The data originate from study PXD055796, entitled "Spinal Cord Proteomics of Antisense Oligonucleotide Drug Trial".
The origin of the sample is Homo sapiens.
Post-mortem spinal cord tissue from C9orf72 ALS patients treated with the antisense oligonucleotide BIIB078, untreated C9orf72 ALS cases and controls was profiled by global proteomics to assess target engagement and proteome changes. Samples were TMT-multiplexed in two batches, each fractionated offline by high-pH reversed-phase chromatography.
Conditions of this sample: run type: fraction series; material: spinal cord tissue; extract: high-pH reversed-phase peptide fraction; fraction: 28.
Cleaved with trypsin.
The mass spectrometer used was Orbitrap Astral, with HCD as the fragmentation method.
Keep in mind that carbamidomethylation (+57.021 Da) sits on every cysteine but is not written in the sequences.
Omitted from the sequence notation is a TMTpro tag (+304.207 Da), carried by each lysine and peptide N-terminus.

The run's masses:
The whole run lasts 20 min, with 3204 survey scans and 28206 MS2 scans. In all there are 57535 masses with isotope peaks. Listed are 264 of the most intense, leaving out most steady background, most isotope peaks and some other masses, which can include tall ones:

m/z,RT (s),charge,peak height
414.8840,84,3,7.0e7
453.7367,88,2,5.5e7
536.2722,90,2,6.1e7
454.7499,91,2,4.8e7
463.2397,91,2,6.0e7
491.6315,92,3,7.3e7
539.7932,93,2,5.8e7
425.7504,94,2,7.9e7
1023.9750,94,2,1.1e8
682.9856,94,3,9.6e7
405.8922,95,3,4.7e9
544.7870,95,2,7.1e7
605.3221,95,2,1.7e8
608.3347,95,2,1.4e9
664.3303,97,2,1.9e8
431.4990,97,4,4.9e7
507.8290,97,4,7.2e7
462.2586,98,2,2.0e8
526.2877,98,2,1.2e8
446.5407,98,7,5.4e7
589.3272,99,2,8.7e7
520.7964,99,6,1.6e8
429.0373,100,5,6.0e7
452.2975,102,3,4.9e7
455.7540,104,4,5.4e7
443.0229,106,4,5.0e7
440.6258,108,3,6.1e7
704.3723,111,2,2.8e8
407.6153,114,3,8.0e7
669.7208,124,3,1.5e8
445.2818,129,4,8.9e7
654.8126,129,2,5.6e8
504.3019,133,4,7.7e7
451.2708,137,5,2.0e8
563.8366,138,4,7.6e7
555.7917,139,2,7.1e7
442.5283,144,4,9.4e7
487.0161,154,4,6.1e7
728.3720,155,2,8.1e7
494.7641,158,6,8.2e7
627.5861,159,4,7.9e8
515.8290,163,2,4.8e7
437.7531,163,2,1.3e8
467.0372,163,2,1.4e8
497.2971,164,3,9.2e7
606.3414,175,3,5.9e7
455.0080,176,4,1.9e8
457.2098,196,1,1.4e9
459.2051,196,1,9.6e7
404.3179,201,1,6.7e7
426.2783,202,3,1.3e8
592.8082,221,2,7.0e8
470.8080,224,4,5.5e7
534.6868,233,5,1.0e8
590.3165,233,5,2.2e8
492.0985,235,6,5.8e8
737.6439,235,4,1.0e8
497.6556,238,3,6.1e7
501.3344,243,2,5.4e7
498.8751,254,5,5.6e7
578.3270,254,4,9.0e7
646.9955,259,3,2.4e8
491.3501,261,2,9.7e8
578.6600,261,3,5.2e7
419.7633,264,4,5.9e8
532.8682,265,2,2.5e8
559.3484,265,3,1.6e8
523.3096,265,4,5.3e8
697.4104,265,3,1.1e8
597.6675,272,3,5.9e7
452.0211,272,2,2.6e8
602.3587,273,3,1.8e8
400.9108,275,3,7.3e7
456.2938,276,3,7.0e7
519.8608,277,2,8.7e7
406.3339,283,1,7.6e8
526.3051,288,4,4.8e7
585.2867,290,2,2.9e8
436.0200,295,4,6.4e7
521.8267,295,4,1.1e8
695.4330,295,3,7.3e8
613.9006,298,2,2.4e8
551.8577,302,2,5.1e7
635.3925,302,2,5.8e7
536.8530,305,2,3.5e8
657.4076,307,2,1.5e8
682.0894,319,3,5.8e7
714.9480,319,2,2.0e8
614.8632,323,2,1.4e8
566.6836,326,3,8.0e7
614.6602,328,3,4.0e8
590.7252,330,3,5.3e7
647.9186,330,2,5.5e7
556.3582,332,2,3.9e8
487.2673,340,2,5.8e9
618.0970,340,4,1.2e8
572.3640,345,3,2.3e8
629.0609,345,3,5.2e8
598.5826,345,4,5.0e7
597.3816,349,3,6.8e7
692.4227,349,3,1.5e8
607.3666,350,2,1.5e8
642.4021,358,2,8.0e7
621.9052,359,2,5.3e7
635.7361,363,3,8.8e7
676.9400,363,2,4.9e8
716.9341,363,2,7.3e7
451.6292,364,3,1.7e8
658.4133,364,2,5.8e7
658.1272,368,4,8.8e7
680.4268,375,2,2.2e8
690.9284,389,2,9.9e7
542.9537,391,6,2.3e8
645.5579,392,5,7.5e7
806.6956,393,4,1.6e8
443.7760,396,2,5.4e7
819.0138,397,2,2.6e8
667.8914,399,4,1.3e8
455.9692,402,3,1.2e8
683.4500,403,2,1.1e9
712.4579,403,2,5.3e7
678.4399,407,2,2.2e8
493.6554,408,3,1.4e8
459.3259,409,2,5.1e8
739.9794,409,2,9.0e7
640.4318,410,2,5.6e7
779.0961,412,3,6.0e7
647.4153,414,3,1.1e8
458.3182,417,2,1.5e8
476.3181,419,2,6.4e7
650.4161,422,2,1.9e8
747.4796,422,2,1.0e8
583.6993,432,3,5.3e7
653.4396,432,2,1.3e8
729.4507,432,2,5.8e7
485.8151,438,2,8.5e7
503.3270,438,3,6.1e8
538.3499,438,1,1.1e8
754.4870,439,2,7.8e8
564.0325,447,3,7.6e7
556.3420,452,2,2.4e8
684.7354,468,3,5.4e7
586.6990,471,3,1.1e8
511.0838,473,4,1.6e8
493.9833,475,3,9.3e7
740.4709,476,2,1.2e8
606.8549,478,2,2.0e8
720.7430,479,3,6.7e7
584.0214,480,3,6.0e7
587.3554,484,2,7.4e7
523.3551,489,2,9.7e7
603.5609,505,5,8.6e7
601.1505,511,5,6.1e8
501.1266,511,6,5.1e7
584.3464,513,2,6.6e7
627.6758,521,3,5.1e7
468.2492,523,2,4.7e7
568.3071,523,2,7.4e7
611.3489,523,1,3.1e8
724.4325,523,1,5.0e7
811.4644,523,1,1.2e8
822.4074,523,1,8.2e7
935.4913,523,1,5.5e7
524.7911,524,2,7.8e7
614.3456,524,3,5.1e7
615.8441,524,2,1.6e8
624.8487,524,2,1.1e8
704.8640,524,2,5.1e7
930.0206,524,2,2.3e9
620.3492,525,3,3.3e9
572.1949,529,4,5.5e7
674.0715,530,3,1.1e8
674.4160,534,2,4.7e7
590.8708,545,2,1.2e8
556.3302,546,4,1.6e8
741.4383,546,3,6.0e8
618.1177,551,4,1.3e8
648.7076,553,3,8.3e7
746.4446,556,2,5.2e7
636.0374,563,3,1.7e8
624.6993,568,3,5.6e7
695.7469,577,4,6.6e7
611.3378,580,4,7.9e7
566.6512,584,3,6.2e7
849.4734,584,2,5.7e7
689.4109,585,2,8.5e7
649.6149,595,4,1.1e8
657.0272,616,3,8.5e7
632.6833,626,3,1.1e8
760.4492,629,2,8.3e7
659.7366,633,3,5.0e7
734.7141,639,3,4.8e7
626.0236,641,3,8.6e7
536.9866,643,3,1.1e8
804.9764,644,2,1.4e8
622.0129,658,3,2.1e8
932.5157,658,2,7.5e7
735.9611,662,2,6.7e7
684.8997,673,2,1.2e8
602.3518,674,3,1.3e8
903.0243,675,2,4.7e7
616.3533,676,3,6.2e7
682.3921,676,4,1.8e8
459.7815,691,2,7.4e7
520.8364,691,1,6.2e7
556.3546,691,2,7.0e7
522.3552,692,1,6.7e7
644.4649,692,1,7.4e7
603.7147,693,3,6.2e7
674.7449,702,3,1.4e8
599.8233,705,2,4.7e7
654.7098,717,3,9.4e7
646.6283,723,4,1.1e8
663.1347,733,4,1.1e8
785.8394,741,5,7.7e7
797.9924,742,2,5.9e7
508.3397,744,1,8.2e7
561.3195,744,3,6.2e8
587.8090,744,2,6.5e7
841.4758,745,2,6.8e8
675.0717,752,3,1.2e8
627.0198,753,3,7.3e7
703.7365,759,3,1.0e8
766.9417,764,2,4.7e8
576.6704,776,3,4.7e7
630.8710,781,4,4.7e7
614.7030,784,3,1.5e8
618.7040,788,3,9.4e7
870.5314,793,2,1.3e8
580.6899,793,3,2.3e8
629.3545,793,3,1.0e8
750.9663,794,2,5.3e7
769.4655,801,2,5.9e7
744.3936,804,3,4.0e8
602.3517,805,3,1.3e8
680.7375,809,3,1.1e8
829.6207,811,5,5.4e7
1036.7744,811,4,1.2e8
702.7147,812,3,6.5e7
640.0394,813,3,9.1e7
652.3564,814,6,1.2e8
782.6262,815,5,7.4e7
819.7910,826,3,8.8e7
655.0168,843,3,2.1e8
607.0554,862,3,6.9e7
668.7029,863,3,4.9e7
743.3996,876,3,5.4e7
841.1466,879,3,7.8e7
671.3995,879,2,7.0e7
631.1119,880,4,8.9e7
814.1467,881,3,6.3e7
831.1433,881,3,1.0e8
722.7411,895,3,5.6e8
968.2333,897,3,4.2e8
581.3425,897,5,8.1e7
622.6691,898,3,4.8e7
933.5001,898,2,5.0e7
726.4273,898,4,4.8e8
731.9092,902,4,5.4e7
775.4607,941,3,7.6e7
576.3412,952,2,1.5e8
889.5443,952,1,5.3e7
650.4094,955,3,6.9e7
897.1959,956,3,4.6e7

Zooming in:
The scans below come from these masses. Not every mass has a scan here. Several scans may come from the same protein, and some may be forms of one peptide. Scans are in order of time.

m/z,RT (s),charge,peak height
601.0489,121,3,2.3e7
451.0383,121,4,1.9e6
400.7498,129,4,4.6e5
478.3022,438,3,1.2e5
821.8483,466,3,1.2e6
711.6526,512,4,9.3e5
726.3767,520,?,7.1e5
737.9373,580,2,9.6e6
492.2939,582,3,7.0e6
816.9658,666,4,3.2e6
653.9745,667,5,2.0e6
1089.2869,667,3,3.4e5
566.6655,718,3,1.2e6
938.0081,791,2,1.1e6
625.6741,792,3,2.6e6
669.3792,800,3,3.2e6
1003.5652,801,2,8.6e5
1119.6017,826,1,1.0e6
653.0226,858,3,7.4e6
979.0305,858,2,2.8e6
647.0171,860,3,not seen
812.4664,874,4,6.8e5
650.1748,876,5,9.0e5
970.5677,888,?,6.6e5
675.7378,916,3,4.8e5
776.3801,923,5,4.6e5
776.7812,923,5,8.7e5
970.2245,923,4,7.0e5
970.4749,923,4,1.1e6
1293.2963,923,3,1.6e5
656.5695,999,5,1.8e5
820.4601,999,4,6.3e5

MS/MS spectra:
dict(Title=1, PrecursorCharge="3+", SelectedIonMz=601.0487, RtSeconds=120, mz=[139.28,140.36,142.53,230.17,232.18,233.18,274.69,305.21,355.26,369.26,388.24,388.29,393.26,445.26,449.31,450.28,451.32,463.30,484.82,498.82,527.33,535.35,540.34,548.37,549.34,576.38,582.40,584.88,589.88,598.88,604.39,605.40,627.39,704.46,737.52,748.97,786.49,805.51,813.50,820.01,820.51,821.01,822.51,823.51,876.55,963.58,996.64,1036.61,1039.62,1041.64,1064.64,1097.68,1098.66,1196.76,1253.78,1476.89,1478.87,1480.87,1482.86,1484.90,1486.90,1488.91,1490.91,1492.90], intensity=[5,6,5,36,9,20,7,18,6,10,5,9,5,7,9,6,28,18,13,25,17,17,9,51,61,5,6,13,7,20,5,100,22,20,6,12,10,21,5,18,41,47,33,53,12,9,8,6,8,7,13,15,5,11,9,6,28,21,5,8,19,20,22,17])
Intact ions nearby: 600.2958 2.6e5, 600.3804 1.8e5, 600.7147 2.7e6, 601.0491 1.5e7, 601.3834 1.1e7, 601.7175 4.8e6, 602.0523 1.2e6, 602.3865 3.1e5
Peak annotations: 274.69 (y2++), 305.21 (tag ion), 369.26 (b1++), 451.32 (y1), 463.30 (b3++), 498.82 (b4++), 540.34 (b5-H2O++), 548.37 (y2), 549.34 (b5++), 589.88 (b6-H2O++), 598.88 (b6++), 605.40 (y3), 627.39 (b7++), 704.46 (y4), 737.52 (b1), 805.51 (y5), 876.55 (y6), 963.58 (y7), 996.64 (b4), 1064.64 (y8), 1097.68 (b5), 1196.76 (b6), 1253.78 (b7)
Possible peptides:
* KTSATVGPK 99%

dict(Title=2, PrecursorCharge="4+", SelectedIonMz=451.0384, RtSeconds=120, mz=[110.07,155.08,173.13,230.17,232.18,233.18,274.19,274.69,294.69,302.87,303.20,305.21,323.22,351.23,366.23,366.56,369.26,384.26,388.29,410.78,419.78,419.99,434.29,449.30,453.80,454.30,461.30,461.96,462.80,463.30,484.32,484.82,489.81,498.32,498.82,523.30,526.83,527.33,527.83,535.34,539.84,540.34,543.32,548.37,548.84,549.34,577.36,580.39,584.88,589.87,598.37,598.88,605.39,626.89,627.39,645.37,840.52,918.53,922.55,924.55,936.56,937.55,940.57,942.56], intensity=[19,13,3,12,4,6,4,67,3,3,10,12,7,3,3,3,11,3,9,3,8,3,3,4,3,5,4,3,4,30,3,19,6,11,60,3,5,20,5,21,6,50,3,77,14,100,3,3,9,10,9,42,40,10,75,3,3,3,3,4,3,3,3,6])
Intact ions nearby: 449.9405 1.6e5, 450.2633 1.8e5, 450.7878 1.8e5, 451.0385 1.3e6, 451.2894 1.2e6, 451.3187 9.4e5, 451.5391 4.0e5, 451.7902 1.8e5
Same neutral mass as scan 1, in a different charge state and at about the same time. Shared peaks include scan 1's b3++, b4++, b5++, b6++, b7++, y2, y2++ and y3.
Peak annotations: 155.08 (internal GP), 274.69 (y2++), 294.69 (y3-NH3++), 303.20 (y3++), 305.21 (tag ion), 369.26 (b1++), 410.78 (b2-H2O++), 419.78 (b2++), 434.29 (y1-NH3), 454.30 (b3-H2O++), 463.30 (b3++), 489.81 (b4-H2O++), 498.82 (b4++), 540.34 (b5-H2O++), 548.37 (y2), 549.34 (b5++), 589.87 (b6-H2O++), 598.88 (b6++), 605.39 (y3), 627.39 (b7++)
Possible peptides:
* KTSATVGPK 99%

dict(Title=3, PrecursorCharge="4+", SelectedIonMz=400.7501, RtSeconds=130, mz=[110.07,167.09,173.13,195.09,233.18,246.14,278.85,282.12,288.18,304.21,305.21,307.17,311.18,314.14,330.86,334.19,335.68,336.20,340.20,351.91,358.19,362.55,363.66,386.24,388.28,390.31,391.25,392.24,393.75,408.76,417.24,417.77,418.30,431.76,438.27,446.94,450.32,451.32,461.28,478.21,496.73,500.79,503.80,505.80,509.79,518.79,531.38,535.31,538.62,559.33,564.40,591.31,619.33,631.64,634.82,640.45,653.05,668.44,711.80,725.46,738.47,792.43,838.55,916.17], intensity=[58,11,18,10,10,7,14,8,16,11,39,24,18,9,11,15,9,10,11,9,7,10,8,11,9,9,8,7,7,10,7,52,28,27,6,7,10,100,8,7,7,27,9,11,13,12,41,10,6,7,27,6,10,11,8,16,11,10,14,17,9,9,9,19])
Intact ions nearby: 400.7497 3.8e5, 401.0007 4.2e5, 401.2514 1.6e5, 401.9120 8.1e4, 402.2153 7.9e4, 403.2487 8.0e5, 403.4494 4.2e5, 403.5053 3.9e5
Peak annotations: 110.07 (imm H), 167.09 (internal HG-CO), 195.09 (internal HG), 282.12 (internal GHS), 288.18 (b5+++), 305.21 (tag ion), 390.31 (a1), 418.30 (b1), 431.76 (b5++), 438.27 (y5++), 451.32 (y1), 509.79 (b7-H2O++), 518.79 (b7++), 531.38 (b2), 535.31 (y7++), 564.40 (y2), 640.45 (a3), 668.44 (b3), 725.46 (b4), 738.47 (y4)
Possible peptides:
* LLHGHSSLK 99%

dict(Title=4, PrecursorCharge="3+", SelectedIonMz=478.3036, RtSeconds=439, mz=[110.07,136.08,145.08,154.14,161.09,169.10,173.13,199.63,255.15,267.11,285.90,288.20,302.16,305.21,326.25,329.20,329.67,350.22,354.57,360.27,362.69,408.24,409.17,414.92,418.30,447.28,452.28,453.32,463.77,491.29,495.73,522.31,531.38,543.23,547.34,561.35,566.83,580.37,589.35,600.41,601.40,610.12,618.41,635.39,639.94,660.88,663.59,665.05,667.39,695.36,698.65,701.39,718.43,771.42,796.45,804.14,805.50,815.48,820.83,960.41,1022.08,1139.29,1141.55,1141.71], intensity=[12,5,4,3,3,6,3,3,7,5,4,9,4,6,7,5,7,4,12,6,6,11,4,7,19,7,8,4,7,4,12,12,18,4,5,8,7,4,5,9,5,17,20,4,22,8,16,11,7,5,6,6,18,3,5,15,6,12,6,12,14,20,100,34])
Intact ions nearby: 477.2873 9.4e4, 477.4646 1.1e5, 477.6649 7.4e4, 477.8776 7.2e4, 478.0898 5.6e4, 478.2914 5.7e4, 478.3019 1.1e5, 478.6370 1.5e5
Peak annotations: 110.07 (imm H), 255.15 (y2-NH3), 305.21 (tag ion), 350.22 (internal VHL), 408.24 (y7++), 418.30 (b1), 522.31 (y4), 531.38 (b2), 600.41 (b3-H2O), 618.41 (b3), 718.43 (y6), 815.48 (y7)
Possible peptides:
* LISPPVHLPR 60%
* anything else 40%

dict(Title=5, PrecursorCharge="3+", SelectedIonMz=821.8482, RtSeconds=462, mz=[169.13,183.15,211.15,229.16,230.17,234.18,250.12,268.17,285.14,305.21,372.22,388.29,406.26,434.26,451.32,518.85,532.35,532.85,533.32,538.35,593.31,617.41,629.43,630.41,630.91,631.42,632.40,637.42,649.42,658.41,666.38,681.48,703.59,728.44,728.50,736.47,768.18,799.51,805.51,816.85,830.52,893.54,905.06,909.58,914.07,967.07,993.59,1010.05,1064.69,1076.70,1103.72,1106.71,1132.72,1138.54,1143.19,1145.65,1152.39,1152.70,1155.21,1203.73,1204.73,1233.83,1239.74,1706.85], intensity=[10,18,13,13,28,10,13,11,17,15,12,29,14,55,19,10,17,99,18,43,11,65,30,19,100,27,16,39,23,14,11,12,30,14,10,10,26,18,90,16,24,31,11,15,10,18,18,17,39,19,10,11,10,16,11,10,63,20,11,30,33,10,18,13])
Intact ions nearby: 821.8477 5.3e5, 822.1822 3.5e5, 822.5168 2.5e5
Peak annotations: 268.17 (internal PAV), 305.21 (tag ion), 406.26 (a1), 434.26 (b1), 451.32 (y1), 532.85 (b4++), 533.32 (b2), 538.35 (y2), 629.43 (internal VKP), 630.91 (b6++), 632.40 (b3), 637.42 (y3), 728.50 (internal VVKP), 805.51 (y5), 905.06 (b12-H2O++), 914.07 (b12++), 993.59 (y7), 1064.69 (b4), 1203.73 (y9), 1204.73 (y9 isotope)
Possible peptides:
* EVVKPVPITSPAVSK 99%

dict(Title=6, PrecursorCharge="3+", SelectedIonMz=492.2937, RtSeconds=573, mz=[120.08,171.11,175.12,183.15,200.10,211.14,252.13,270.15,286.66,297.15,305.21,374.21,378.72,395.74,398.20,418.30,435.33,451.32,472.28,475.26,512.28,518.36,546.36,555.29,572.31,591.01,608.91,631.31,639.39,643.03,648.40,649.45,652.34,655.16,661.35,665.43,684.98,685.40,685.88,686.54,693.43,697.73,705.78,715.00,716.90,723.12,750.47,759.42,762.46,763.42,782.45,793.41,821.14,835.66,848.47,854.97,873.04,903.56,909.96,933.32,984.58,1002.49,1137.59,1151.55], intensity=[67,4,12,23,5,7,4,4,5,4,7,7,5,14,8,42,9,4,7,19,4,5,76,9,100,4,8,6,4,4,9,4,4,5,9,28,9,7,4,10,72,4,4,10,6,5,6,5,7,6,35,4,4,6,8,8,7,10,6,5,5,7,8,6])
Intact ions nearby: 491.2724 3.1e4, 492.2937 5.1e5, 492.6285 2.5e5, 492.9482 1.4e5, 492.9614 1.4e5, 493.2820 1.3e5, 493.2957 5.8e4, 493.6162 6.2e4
Peak annotations: 120.08 (imm F), 175.12 (y1), 183.15 (internal PL-CO), 200.10 (internal AQ), 211.14 (internal PL), 286.66 (y5++), 305.21 (tag ion), 374.21 (y3), 398.20 (internal PTAQ), 418.30 (b1), 475.26 (y4), 518.36 (a2), 546.36 (b2), 555.29 (y5-NH3), 572.31 (y5), 665.43 (a3), 685.40 (y6), 693.43 (b3), 782.45 (y7), 903.56 (b5)
Possible peptides:
* LQFPLPTAQR 99%

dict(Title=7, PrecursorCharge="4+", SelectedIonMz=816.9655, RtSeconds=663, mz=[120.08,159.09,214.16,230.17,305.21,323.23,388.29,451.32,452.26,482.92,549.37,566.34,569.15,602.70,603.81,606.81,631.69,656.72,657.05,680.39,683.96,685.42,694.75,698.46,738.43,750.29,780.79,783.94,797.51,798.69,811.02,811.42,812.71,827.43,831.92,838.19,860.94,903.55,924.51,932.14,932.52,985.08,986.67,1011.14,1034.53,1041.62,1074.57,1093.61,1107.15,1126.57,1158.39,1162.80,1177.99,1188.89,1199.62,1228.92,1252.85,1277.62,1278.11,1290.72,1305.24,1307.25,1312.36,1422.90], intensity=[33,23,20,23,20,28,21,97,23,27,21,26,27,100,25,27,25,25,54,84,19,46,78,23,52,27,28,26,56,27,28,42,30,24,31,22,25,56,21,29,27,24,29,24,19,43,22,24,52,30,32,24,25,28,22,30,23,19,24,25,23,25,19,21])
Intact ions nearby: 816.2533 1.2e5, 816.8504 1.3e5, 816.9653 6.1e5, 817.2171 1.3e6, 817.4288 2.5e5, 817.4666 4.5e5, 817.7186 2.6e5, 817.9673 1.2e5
Peak annotations: 305.21 (tag ion), 451.32 (y1), 566.34 (y2), 602.70 (b8+++), 657.05 (b9+++), 680.39 (y3), 694.75 (b10+++), 698.46 (b4++), 738.43 (b11+++), 797.51 (b6++), 811.42 (y4), 812.71 (parent-NH3++++), 827.43 (y11-H2O++), 903.55 (b8++), 924.51 (y5), 985.08 (b9++), 1041.62 (b10++), 1107.15 (b11++)
Possible peptides:
* EKPKPTPDYLMQLMNDK 99%

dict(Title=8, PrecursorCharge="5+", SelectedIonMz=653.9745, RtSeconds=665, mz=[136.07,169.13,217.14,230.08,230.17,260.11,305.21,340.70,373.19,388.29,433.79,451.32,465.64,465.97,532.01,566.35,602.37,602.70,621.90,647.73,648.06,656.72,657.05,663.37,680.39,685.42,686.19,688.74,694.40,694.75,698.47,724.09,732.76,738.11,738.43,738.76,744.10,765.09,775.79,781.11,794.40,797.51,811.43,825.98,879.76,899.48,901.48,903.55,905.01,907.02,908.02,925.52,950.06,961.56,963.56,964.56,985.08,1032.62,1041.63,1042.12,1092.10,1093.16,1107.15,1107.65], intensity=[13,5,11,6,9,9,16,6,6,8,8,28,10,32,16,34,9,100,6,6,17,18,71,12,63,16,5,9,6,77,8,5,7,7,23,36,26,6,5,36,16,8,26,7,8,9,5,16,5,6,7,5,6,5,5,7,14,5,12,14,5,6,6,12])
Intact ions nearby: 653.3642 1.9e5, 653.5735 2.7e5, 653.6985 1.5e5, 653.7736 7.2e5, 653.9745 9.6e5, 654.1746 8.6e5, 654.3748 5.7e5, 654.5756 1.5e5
Peak annotations: 136.07 (imm Y), 230.08 (internal ND), 260.11 (internal MQ), 305.21 (tag ion), 340.70 (y3++), 373.19 (internal LMQ), 433.79 (b2++), 451.32 (y1), 465.97 (b4+++), 532.01 (b6+++), 566.35 (y2), 602.70 (b8+++), 657.05 (b9+++), 663.37 (y3-NH3), 680.39 (y3), 694.75 (b10+++), 698.47 (b4++), 738.43 (b11+++), 738.76 (b11+++ isotope), 781.11 (b12+++), 794.40 (y4-NH3), 797.51 (b6++), 811.43 (y4), 903.55 (b8++), 985.08 (b9++), 1032.62 (b10-H2O++), 1041.63 (b10++), 1107.15 (b11++), 1107.65 (b11++ isotope)
Possible peptides:
* EKPKPTPDYLMQLMNDK picked at isotope +1 99%

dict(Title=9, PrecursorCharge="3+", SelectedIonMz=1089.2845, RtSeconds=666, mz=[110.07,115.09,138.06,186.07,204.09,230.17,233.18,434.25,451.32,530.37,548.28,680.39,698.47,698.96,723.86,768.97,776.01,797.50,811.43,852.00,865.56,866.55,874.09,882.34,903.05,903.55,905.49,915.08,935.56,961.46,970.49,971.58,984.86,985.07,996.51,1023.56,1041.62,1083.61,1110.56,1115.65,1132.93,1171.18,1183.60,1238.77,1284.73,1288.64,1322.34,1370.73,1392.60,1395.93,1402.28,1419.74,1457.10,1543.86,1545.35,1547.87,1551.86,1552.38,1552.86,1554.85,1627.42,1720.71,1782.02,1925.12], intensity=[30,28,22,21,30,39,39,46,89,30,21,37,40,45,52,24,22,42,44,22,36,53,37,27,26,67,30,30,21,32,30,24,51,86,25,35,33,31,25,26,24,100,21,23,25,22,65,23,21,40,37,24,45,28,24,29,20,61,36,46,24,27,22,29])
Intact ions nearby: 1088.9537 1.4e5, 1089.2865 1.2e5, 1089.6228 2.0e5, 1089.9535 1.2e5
Peak annotations: 434.25 (b1), 451.32 (y1), 680.39 (y3), 698.47 (b4++), 797.50 (b6++), 811.43 (y4), 866.55 (b2), 903.55 (b8++), 985.07 (b9++), 1041.62 (b10++), 1171.18 (b12++), 1183.60 (y7), 1284.73 (b14-NH3++), 1395.93 (b4)
Possible peptides:
* EKPKPTPDYLMQLMNDK picked at isotope +1 99%

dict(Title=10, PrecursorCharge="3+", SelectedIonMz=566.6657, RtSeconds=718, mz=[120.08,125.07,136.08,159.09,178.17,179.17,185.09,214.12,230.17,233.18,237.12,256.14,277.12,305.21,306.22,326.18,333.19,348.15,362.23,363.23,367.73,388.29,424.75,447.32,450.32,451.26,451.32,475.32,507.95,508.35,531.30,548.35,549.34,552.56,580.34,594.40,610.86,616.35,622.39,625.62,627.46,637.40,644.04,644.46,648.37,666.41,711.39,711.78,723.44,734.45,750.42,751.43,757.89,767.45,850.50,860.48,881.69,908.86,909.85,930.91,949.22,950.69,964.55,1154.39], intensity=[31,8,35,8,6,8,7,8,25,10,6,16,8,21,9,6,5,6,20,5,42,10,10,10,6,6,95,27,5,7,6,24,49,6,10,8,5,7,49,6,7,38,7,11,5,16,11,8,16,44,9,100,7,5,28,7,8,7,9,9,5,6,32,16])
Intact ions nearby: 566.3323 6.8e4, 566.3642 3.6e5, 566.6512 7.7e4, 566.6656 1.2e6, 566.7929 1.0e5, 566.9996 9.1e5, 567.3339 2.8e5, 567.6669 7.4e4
Peak annotations: 120.08 (imm F), 159.09 (imm W), 214.12 (internal VN), 277.12 (internal FE), 305.21 (tag ion), 362.23 (b1), 367.73 (y3++), 424.75 (y4++), 447.32 (a2), 451.32 (y1), 475.32 (b2), 594.40 (a3), 622.39 (b3), 637.40 (y2), 723.44 (a4), 734.45 (y3), 751.43 (b4), 850.50 (b5), 964.55 (b6)
Possible peptides:
* GLFEVNPWK 99%

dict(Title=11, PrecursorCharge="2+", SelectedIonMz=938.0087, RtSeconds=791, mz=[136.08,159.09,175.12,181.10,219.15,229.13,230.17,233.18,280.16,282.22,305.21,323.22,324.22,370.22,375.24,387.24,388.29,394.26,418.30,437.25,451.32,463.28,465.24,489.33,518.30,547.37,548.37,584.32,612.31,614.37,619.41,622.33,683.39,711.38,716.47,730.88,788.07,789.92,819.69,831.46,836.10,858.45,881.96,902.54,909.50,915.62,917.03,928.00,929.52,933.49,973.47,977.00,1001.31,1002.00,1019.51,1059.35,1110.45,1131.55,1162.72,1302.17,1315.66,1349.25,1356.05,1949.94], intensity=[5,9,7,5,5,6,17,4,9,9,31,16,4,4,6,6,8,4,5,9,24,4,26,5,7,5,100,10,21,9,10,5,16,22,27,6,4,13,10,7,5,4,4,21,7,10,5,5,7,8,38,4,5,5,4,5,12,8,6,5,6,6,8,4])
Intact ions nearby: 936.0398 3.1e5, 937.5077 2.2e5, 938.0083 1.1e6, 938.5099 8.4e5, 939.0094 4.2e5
Peak annotations: 159.09 (imm W), 305.21 (tag ion), 437.25 (a1), 451.32 (y1), 465.24 (b1), 548.37 (y2), 584.32 (a2), 612.31 (b2), 619.41 (y3), 683.39 (a3), 711.38 (b3), 716.47 (y4), 858.45 (b4), 902.54 (y5), 973.47 (b5)
Possible peptides:
* CFVFDWPAPK 99%

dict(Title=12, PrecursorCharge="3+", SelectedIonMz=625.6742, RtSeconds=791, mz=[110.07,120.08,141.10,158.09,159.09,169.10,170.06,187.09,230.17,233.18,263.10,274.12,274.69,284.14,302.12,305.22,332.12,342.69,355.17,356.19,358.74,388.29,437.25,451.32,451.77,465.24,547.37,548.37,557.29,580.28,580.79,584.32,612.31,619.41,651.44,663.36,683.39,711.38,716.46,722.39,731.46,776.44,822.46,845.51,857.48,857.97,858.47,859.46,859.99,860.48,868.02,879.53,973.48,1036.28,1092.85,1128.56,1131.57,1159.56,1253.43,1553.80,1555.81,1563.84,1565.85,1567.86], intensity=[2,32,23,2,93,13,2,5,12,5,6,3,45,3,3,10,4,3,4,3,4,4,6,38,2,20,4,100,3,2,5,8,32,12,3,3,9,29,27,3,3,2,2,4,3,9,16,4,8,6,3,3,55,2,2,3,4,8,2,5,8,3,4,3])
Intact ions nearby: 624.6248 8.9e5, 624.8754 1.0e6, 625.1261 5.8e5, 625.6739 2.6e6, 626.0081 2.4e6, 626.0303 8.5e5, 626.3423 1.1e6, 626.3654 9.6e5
The same neutral mass as scan 11, in a different charge state and at about the same time. Shared peaks include scan 11's b1, b2, b3, b5, y1, y2, y3 and y4.
Peak annotations: 120.08 (imm F), 141.10 (internal PA-CO), 159.09 (imm W), 169.10 (internal PA), 263.10 (internal FD), 274.12 (internal DW-CO), 274.69 (y2++), 284.14 (internal WP), 302.12 (internal DW), 305.22 (tag ion), 355.17 (internal WPA), 358.74 (y4++), 437.25 (a1), 451.32 (y1), 451.77 (y5++), 465.24 (b1), 548.37 (y2), 584.32 (a2), 612.31 (b2), 619.41 (y3), 683.39 (a3), 711.38 (b3), 716.46 (y4), 973.48 (b5), 1159.56 (b6)
Possible peptides:
* CFVFDWPAPK 99%

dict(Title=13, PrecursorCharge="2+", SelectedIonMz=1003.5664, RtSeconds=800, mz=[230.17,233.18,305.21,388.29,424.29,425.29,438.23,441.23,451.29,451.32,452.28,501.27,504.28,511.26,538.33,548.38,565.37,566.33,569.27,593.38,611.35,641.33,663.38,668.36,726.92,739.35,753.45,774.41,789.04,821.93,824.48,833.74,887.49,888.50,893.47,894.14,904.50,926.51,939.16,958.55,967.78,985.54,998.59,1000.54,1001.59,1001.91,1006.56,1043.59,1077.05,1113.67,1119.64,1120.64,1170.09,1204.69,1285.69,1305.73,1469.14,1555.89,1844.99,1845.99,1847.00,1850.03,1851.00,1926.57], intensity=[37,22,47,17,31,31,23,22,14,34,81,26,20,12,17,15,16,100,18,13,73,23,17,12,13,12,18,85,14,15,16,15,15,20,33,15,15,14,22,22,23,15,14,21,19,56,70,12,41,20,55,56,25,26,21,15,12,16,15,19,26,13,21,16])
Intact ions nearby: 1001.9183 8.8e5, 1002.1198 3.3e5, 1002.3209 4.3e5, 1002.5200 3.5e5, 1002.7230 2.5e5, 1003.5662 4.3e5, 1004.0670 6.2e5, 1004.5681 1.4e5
Peak annotations: 305.21 (tag ion), 424.29 (a1), 441.23 (internal PTEL), 451.32 (y1), 452.28 (b1), 538.33 (a2), 566.33 (b2), 611.35 (y2), 663.38 (b3), 774.41 (y3), 887.49 (y4), 893.47 (b5), 1006.56 (b6), 1113.67 (y6), 1119.64 (b7), 1120.64 (b7 isotope)
Possible peptides:
* FNPTELIIYCK 99%

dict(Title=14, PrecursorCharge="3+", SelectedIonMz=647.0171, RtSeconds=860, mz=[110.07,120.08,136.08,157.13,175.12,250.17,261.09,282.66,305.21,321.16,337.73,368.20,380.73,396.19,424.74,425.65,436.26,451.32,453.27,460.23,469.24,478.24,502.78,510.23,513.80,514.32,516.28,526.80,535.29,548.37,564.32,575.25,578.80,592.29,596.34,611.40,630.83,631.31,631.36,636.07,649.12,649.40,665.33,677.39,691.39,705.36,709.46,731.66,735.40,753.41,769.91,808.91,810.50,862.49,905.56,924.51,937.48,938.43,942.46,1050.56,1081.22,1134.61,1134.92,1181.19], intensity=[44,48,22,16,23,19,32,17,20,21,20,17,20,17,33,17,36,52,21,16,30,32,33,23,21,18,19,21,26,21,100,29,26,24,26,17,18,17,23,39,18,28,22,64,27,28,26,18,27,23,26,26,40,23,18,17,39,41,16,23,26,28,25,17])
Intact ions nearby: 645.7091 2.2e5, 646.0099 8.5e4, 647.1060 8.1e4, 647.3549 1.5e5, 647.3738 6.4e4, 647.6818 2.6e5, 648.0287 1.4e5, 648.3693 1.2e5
Peak annotations: 136.08 (imm Y), 175.12 (y1), 305.21 (tag ion), 321.16 (y2-NH3), 436.26 (b1), 460.23 (y4-H2O), 478.24 (y4), 564.32 (b2), 575.25 (y5-NH3), 592.29 (y5), 649.40 (a3), 677.39 (b3), 705.36 (y6), 937.48 (b5), 1050.56 (b6)
Possible peptides:
* MQLMELAILNGT[Dehydrated]YR 85%
* anything else 15%

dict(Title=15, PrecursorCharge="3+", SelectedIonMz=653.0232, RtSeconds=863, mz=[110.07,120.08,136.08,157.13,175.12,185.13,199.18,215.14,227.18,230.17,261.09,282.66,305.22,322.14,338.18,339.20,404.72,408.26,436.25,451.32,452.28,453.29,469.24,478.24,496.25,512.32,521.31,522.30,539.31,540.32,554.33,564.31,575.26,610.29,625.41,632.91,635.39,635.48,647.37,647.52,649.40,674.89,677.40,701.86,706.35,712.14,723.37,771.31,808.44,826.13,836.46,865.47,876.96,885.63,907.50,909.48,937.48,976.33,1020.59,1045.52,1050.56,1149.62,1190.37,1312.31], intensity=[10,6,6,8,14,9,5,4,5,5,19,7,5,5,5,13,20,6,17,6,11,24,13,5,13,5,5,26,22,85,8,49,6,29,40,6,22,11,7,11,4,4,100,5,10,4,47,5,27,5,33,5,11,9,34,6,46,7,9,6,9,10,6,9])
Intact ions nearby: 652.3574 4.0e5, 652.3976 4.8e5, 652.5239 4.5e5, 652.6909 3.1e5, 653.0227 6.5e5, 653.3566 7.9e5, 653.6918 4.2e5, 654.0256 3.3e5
Relative to scan 14, the neutral mass is about 18.02 Da heavier. Recurring here: scan 14's b1, b2, b3, b5, b6 and y1. Moved by the same mass: scan 14's y4 to 496.25, y5 to 610.29, y6 to 723.37.
Peak annotations: 136.08 (imm Y), 157.13 (internal LA-CO), 175.12 (y1), 185.13 (internal LA), 199.18 (internal IL-CO), 227.18 (internal IL), 261.09 (internal ME), 305.22 (tag ion), 338.18 (y2), 408.26 (a1), 436.25 (b1), 478.24 (y4-H2O), 496.25 (y4), 564.31 (b2), 610.29 (y5), 649.40 (a3), 677.40 (b3), 706.35 (y6-NH3), 723.37 (y6), 808.44 (b4), 836.46 (y7), 907.50 (y8), 909.48 (a5), 937.48 (b5), 1020.59 (y9), 1050.56 (b6), 1149.62 (y10)
Possible peptides:
* MQLMELAILNGTYR 99%

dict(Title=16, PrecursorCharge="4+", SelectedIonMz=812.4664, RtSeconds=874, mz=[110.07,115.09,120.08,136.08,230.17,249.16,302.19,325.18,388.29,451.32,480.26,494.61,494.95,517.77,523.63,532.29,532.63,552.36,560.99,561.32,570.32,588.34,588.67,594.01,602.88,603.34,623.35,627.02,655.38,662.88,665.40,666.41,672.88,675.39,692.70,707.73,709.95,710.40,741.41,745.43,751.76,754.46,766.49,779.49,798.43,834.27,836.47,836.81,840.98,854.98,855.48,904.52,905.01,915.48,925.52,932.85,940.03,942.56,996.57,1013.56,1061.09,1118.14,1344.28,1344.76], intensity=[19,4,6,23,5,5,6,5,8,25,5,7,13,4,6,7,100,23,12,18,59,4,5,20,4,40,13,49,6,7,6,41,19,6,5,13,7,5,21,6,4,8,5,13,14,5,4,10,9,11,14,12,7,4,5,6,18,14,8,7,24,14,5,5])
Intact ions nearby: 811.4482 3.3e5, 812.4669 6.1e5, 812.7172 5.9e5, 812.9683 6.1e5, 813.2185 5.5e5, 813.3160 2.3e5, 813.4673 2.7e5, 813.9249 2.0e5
Peak annotations: 110.07 (imm H), 136.08 (imm Y), 451.32 (y1), 494.61 (b10+++), 494.95 (b10+++ isotope), 532.63 (b11+++), 552.36 (y2), 570.32 (b12+++), 603.34 (b13+++), 623.35 (b8++), 627.02 (b14+++), 666.41 (y3), 672.88 (b9++), 707.73 (b16+++), 741.41 (b10++), 745.43 (b17+++), 779.49 (y4), 798.43 (b11++), 854.98 (b12++), 855.48 (b12++ isotope), 904.52 (b13++), 925.52 (y5-NH3), 932.85 (b22+++), 940.03 (b14++), 942.56 (y5), 996.57 (b15++), 1061.09 (b16++), 1344.76 (b9)
Possible peptides:
* RLPVTNEMVHNLVAIELAYINTK 99%

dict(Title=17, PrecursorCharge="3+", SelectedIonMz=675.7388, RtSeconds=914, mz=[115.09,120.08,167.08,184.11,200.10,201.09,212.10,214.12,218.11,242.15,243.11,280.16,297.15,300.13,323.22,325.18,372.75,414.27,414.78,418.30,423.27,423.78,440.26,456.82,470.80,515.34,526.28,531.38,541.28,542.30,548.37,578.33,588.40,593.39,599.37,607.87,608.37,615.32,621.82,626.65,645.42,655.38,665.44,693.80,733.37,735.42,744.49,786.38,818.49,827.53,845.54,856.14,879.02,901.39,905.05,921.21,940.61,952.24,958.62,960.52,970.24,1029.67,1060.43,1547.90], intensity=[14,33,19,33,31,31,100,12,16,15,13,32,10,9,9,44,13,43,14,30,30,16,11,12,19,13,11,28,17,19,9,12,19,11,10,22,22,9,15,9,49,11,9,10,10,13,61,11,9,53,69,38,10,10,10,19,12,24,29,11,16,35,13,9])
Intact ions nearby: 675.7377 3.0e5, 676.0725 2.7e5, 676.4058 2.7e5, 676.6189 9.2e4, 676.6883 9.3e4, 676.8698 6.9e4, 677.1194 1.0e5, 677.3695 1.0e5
Peak annotations: 200.10 (y2-H2O), 201.09 (y2-NH3), 214.12 (internal GGV), 218.11 (y2), 243.11 (internal QGG), 325.18 (internal LPN), 418.30 (b1), 531.38 (b2), 542.30 (y5), 588.40 (b3), 645.42 (b4), 655.38 (y6), 744.49 (b5), 827.53 (b6-H2O), 845.54 (b6), 940.61 (b7-H2O), 958.62 (b7), 1029.67 (b8)
Possible peptides:
* LLGGVTIAQGGVLPNIQA 99%

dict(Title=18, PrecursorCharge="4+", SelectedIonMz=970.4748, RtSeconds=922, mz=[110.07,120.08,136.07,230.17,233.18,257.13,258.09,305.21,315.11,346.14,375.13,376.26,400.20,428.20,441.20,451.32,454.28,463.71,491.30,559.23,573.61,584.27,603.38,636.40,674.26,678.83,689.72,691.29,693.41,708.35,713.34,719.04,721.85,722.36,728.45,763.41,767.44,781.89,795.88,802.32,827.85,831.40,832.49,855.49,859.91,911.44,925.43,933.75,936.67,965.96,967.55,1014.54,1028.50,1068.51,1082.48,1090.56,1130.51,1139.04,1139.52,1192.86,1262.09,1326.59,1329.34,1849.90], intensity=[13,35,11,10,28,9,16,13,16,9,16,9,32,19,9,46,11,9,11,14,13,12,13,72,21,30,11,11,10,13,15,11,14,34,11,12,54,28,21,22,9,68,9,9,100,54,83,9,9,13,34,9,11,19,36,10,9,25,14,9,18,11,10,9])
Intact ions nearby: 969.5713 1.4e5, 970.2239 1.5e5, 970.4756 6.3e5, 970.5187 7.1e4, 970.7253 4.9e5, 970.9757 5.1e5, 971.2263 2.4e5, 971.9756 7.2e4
Peak annotations: 110.07 (imm H), 120.08 (imm F), 257.13 (internal QQ), 258.09 (internal PC), 305.21 (tag ion), 315.11 (internal PCG), 375.13 (internal MDQ), 376.26 (b1), 428.20 (internal PCGI), 451.32 (y1), 559.23 (internal PCGIM), 603.38 (b3), 636.40 (y3), 674.26 (internal PCGIMD), 678.83 (b9++), 713.34 (b10-H2O++), 722.36 (b10++), 763.41 (b4), 767.44 (y4), 795.88 (b11++), 831.40 (b12++), 859.91 (b13++), 925.43 (b14++), 965.96 (parent-NH3++++), 967.55 (y6), 1082.48 (b17++), 1090.56 (b7), 1130.51 (b18-NH3++), 1139.04 (b18++)
Possible peptides:
* AQVCQQAEHSFAGMPCGIMDQFISLMGQK picked at isotope +1 99%

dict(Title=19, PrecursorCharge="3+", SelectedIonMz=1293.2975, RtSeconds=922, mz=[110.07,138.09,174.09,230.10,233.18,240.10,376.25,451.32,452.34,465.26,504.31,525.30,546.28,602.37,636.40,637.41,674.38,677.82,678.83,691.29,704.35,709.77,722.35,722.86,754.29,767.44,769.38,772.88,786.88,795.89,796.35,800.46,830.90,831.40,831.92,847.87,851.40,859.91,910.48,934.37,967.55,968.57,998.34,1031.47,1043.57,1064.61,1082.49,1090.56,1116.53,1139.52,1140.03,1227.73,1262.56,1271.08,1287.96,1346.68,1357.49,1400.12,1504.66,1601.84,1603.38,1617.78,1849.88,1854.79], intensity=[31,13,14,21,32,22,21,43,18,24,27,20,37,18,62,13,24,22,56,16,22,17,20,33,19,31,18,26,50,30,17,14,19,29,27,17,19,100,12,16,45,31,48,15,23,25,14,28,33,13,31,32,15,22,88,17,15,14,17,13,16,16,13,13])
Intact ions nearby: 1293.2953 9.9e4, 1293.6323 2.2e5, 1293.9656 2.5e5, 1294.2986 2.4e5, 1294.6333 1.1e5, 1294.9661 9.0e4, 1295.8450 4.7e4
Peak annotations: 110.07 (imm H), 376.25 (b1), 451.32 (y1), 504.31 (b2), 636.40 (y3), 678.83 (b9++), 722.35 (b10++), 767.44 (y4), 786.88 (b11-H2O++), 795.89 (b11++), 831.40 (b12++), 851.40 (b13-NH3++), 859.91 (b13++), 967.55 (y6), 1082.49 (b17++), 1090.56 (b7), 1227.73 (y8), 1601.84 (y11), 1849.88 (b14)
Possible peptides:
* AQVCQQAEHSFAGMPCGIMDQFISLMGQK 99%

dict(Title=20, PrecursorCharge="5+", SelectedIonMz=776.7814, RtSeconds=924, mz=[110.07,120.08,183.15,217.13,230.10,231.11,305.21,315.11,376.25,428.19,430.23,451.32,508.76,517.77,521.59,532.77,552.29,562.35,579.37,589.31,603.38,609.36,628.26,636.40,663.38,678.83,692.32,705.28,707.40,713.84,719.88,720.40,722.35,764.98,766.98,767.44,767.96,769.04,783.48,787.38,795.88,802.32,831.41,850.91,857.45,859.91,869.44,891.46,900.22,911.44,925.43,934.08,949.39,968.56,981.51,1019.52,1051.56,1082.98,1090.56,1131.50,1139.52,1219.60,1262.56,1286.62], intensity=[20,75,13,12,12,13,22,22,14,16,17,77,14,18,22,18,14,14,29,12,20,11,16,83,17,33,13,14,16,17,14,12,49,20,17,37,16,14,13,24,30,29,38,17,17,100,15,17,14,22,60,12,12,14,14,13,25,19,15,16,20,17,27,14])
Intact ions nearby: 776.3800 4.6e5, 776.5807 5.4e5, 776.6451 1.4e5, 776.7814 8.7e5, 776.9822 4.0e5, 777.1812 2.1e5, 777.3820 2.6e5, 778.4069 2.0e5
Peak annotations: 110.07 (imm H), 120.08 (imm F), 305.21 (tag ion), 315.11 (internal PCG), 376.25 (b1), 428.19 (internal PCGI), 451.32 (y1), 562.35 (y2-NH3), 579.37 (y2), 603.38 (b3), 636.40 (y3), 678.83 (b9++), 713.84 (b10-NH3++), 722.35 (b10++), 767.44 (y4), 795.88 (b11++), 831.41 (b12++), 850.91 (b13-H2O++), 859.91 (b13++), 891.46 (b5), 925.43 (b14++), 1019.52 (b6), 1090.56 (b7), 1219.60 (b8)
Possible peptides:
* AQVCQQAEHSFAGMPCGIMDQFISLMGQK picked at isotope +2 99%

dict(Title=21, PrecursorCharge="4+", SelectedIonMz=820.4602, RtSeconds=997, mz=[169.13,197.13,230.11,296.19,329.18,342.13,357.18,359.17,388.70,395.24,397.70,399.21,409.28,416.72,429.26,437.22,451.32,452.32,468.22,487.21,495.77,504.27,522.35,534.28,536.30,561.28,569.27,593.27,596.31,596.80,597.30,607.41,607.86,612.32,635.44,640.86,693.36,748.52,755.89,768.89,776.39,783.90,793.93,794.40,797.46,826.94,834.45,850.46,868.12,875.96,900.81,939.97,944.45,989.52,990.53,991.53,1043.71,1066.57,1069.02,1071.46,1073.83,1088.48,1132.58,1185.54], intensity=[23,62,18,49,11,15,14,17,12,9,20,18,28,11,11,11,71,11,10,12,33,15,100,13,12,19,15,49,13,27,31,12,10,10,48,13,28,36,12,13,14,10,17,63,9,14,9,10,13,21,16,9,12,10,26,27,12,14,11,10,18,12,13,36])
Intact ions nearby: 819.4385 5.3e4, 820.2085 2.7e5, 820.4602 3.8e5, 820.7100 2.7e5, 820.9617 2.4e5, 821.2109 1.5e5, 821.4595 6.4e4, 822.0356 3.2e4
Peak annotations: 296.19 (internal VPV), 357.18 (internal QEV), 359.17 (internal NML), 399.21 (internal PVMA), 409.28 (internal PVVI), 451.32 (y1), 487.21 (internal TQQE), 522.35 (y2), 612.32 (internal PVMAVN), 635.44 (y3), 693.36 (b3), 748.52 (y4), 776.39 (b4-H2O), 794.40 (b4), 990.53 (b6), 991.53 (b6 isotope), 1043.71 (y7)
Possible peptides:
* DCLTPVMAVNMLTQQEVPVVILAK picked at isotope +1 90%

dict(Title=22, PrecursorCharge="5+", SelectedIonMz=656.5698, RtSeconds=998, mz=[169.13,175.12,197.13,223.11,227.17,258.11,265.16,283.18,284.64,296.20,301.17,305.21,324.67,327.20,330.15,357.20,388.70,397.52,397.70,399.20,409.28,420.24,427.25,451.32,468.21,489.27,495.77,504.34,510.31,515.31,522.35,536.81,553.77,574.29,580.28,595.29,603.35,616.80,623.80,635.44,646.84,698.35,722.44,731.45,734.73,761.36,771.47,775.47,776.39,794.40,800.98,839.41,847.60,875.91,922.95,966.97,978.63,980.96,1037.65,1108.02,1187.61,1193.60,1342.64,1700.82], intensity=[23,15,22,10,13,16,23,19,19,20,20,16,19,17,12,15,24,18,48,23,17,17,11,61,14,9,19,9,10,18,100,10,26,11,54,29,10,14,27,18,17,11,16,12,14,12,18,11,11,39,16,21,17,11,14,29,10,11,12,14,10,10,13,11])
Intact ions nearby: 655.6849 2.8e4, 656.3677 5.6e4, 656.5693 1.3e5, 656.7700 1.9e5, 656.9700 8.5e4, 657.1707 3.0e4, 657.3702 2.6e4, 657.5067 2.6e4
Peak annotations: 296.20 (internal VPV), 305.21 (tag ion), 409.28 (internal PVVI), 420.24 (b1), 451.32 (y1), 504.34 (y2-H2O), 522.35 (y2), 580.28 (b2), 635.44 (y3), 776.39 (b4-H2O), 794.40 (b4), 847.60 (y5)
Possible peptides:
* DCLTPVMAVNMLTQQEVPVVILAK picked at isotope +1 90%

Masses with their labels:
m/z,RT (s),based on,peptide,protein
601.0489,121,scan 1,KTSATVGPK,H2AX
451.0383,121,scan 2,KTSATVGPK,H2AX
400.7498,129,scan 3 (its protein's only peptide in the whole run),LLHGHSSLK,LARS2 (rests on one peptide)
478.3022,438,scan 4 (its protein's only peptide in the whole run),LISPPVHLPR (uncertain),"NRP2, if the peptide is right (rests on one peptide)"
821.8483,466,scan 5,EVVKPVPITSPAVSK,PDLIM5
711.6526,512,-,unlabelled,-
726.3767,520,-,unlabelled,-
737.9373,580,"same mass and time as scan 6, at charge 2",LQFPLPTAQR,GALK1
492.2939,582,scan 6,LQFPLPTAQR,GALK1
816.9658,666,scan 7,EKPKPTPDYLMQLMNDK,QKI
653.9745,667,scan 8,EKPKPTPDYLMQLMNDK picked at isotope +1,QKI
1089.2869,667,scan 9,EKPKPTPDYLMQLMNDK picked at isotope +1,QKI
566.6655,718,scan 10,GLFEVNPWK,APMAP
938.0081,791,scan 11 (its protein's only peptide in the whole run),CFVFDWPAPK,GBP2 (rests on one peptide)
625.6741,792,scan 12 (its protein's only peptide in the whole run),CFVFDWPAPK,GBP2 (rests on one peptide)
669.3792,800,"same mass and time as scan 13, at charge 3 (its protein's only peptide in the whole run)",FNPTELIIYCK,MTMR10 (rests on one peptide)
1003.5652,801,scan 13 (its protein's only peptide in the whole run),FNPTELIIYCK,MTMR10 (rests on one peptide)
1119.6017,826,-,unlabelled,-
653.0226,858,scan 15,MQLMELAILNGTYR,QKI
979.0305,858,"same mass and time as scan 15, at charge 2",MQLMELAILNGTYR,QKI
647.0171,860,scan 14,MQLMELAILNGT[Dehydrated]YR,QKI
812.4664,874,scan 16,RLPVTNEMVHNLVAIELAYINTK,DNM1L
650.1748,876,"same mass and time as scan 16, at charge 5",RLPVTNEMVHNLVAIELAYINTK,DNM1L
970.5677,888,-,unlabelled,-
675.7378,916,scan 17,LLGGVTIAQGGVLPNIQA,H2AX (or a close relative)
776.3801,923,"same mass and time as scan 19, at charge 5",AQVCQQAEHSFAGMPCGIMDQFISLMGQK,GALK1
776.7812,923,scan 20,AQVCQQAEHSFAGMPCGIMDQFISLMGQK picked at isotope +2,GALK1
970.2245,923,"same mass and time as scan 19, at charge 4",AQVCQQAEHSFAGMPCGIMDQFISLMGQK,GALK1
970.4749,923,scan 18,AQVCQQAEHSFAGMPCGIMDQFISLMGQK picked at isotope +1,GALK1
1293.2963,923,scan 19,AQVCQQAEHSFAGMPCGIMDQFISLMGQK,GALK1
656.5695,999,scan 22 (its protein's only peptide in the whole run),DCLTPVMAVNMLTQQEVPVVILAK picked at isotope +1,LARS2 (rests on one peptide)
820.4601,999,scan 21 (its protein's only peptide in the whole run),DCLTPVMAVNMLTQQEVPVVILAK picked at isotope +1,LARS2 (rests on one peptide)

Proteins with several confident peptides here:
- Scans 1, 2 and 17: 2 peptides of Histone H2AX (H2AX, P16104). These scans cover residues 97-114 and 120-128 of its 143 residues. 1 of the peptides could also come from a close relative.
- Scans 3, 21 and 22: 2 peptides of Leucine--tRNA ligase, mitochondrial (LARS2, Q15031). These scans cover residues 320-328 and 340-363 of its 903 residues.
- Scans 6, 18, 19 and 20: 2 peptides of Galactokinase (GALK1, P51570). These scans cover residues 88-97 and 167-195 of its 392 residues.
- Scans 7, 8, 9, 14 and 15: 2 peptides of KH domain-containing RNA-binding protein QKI (QKI, Q96PU8). These scans cover residues 9-25 and 192-205 of its 341 residues.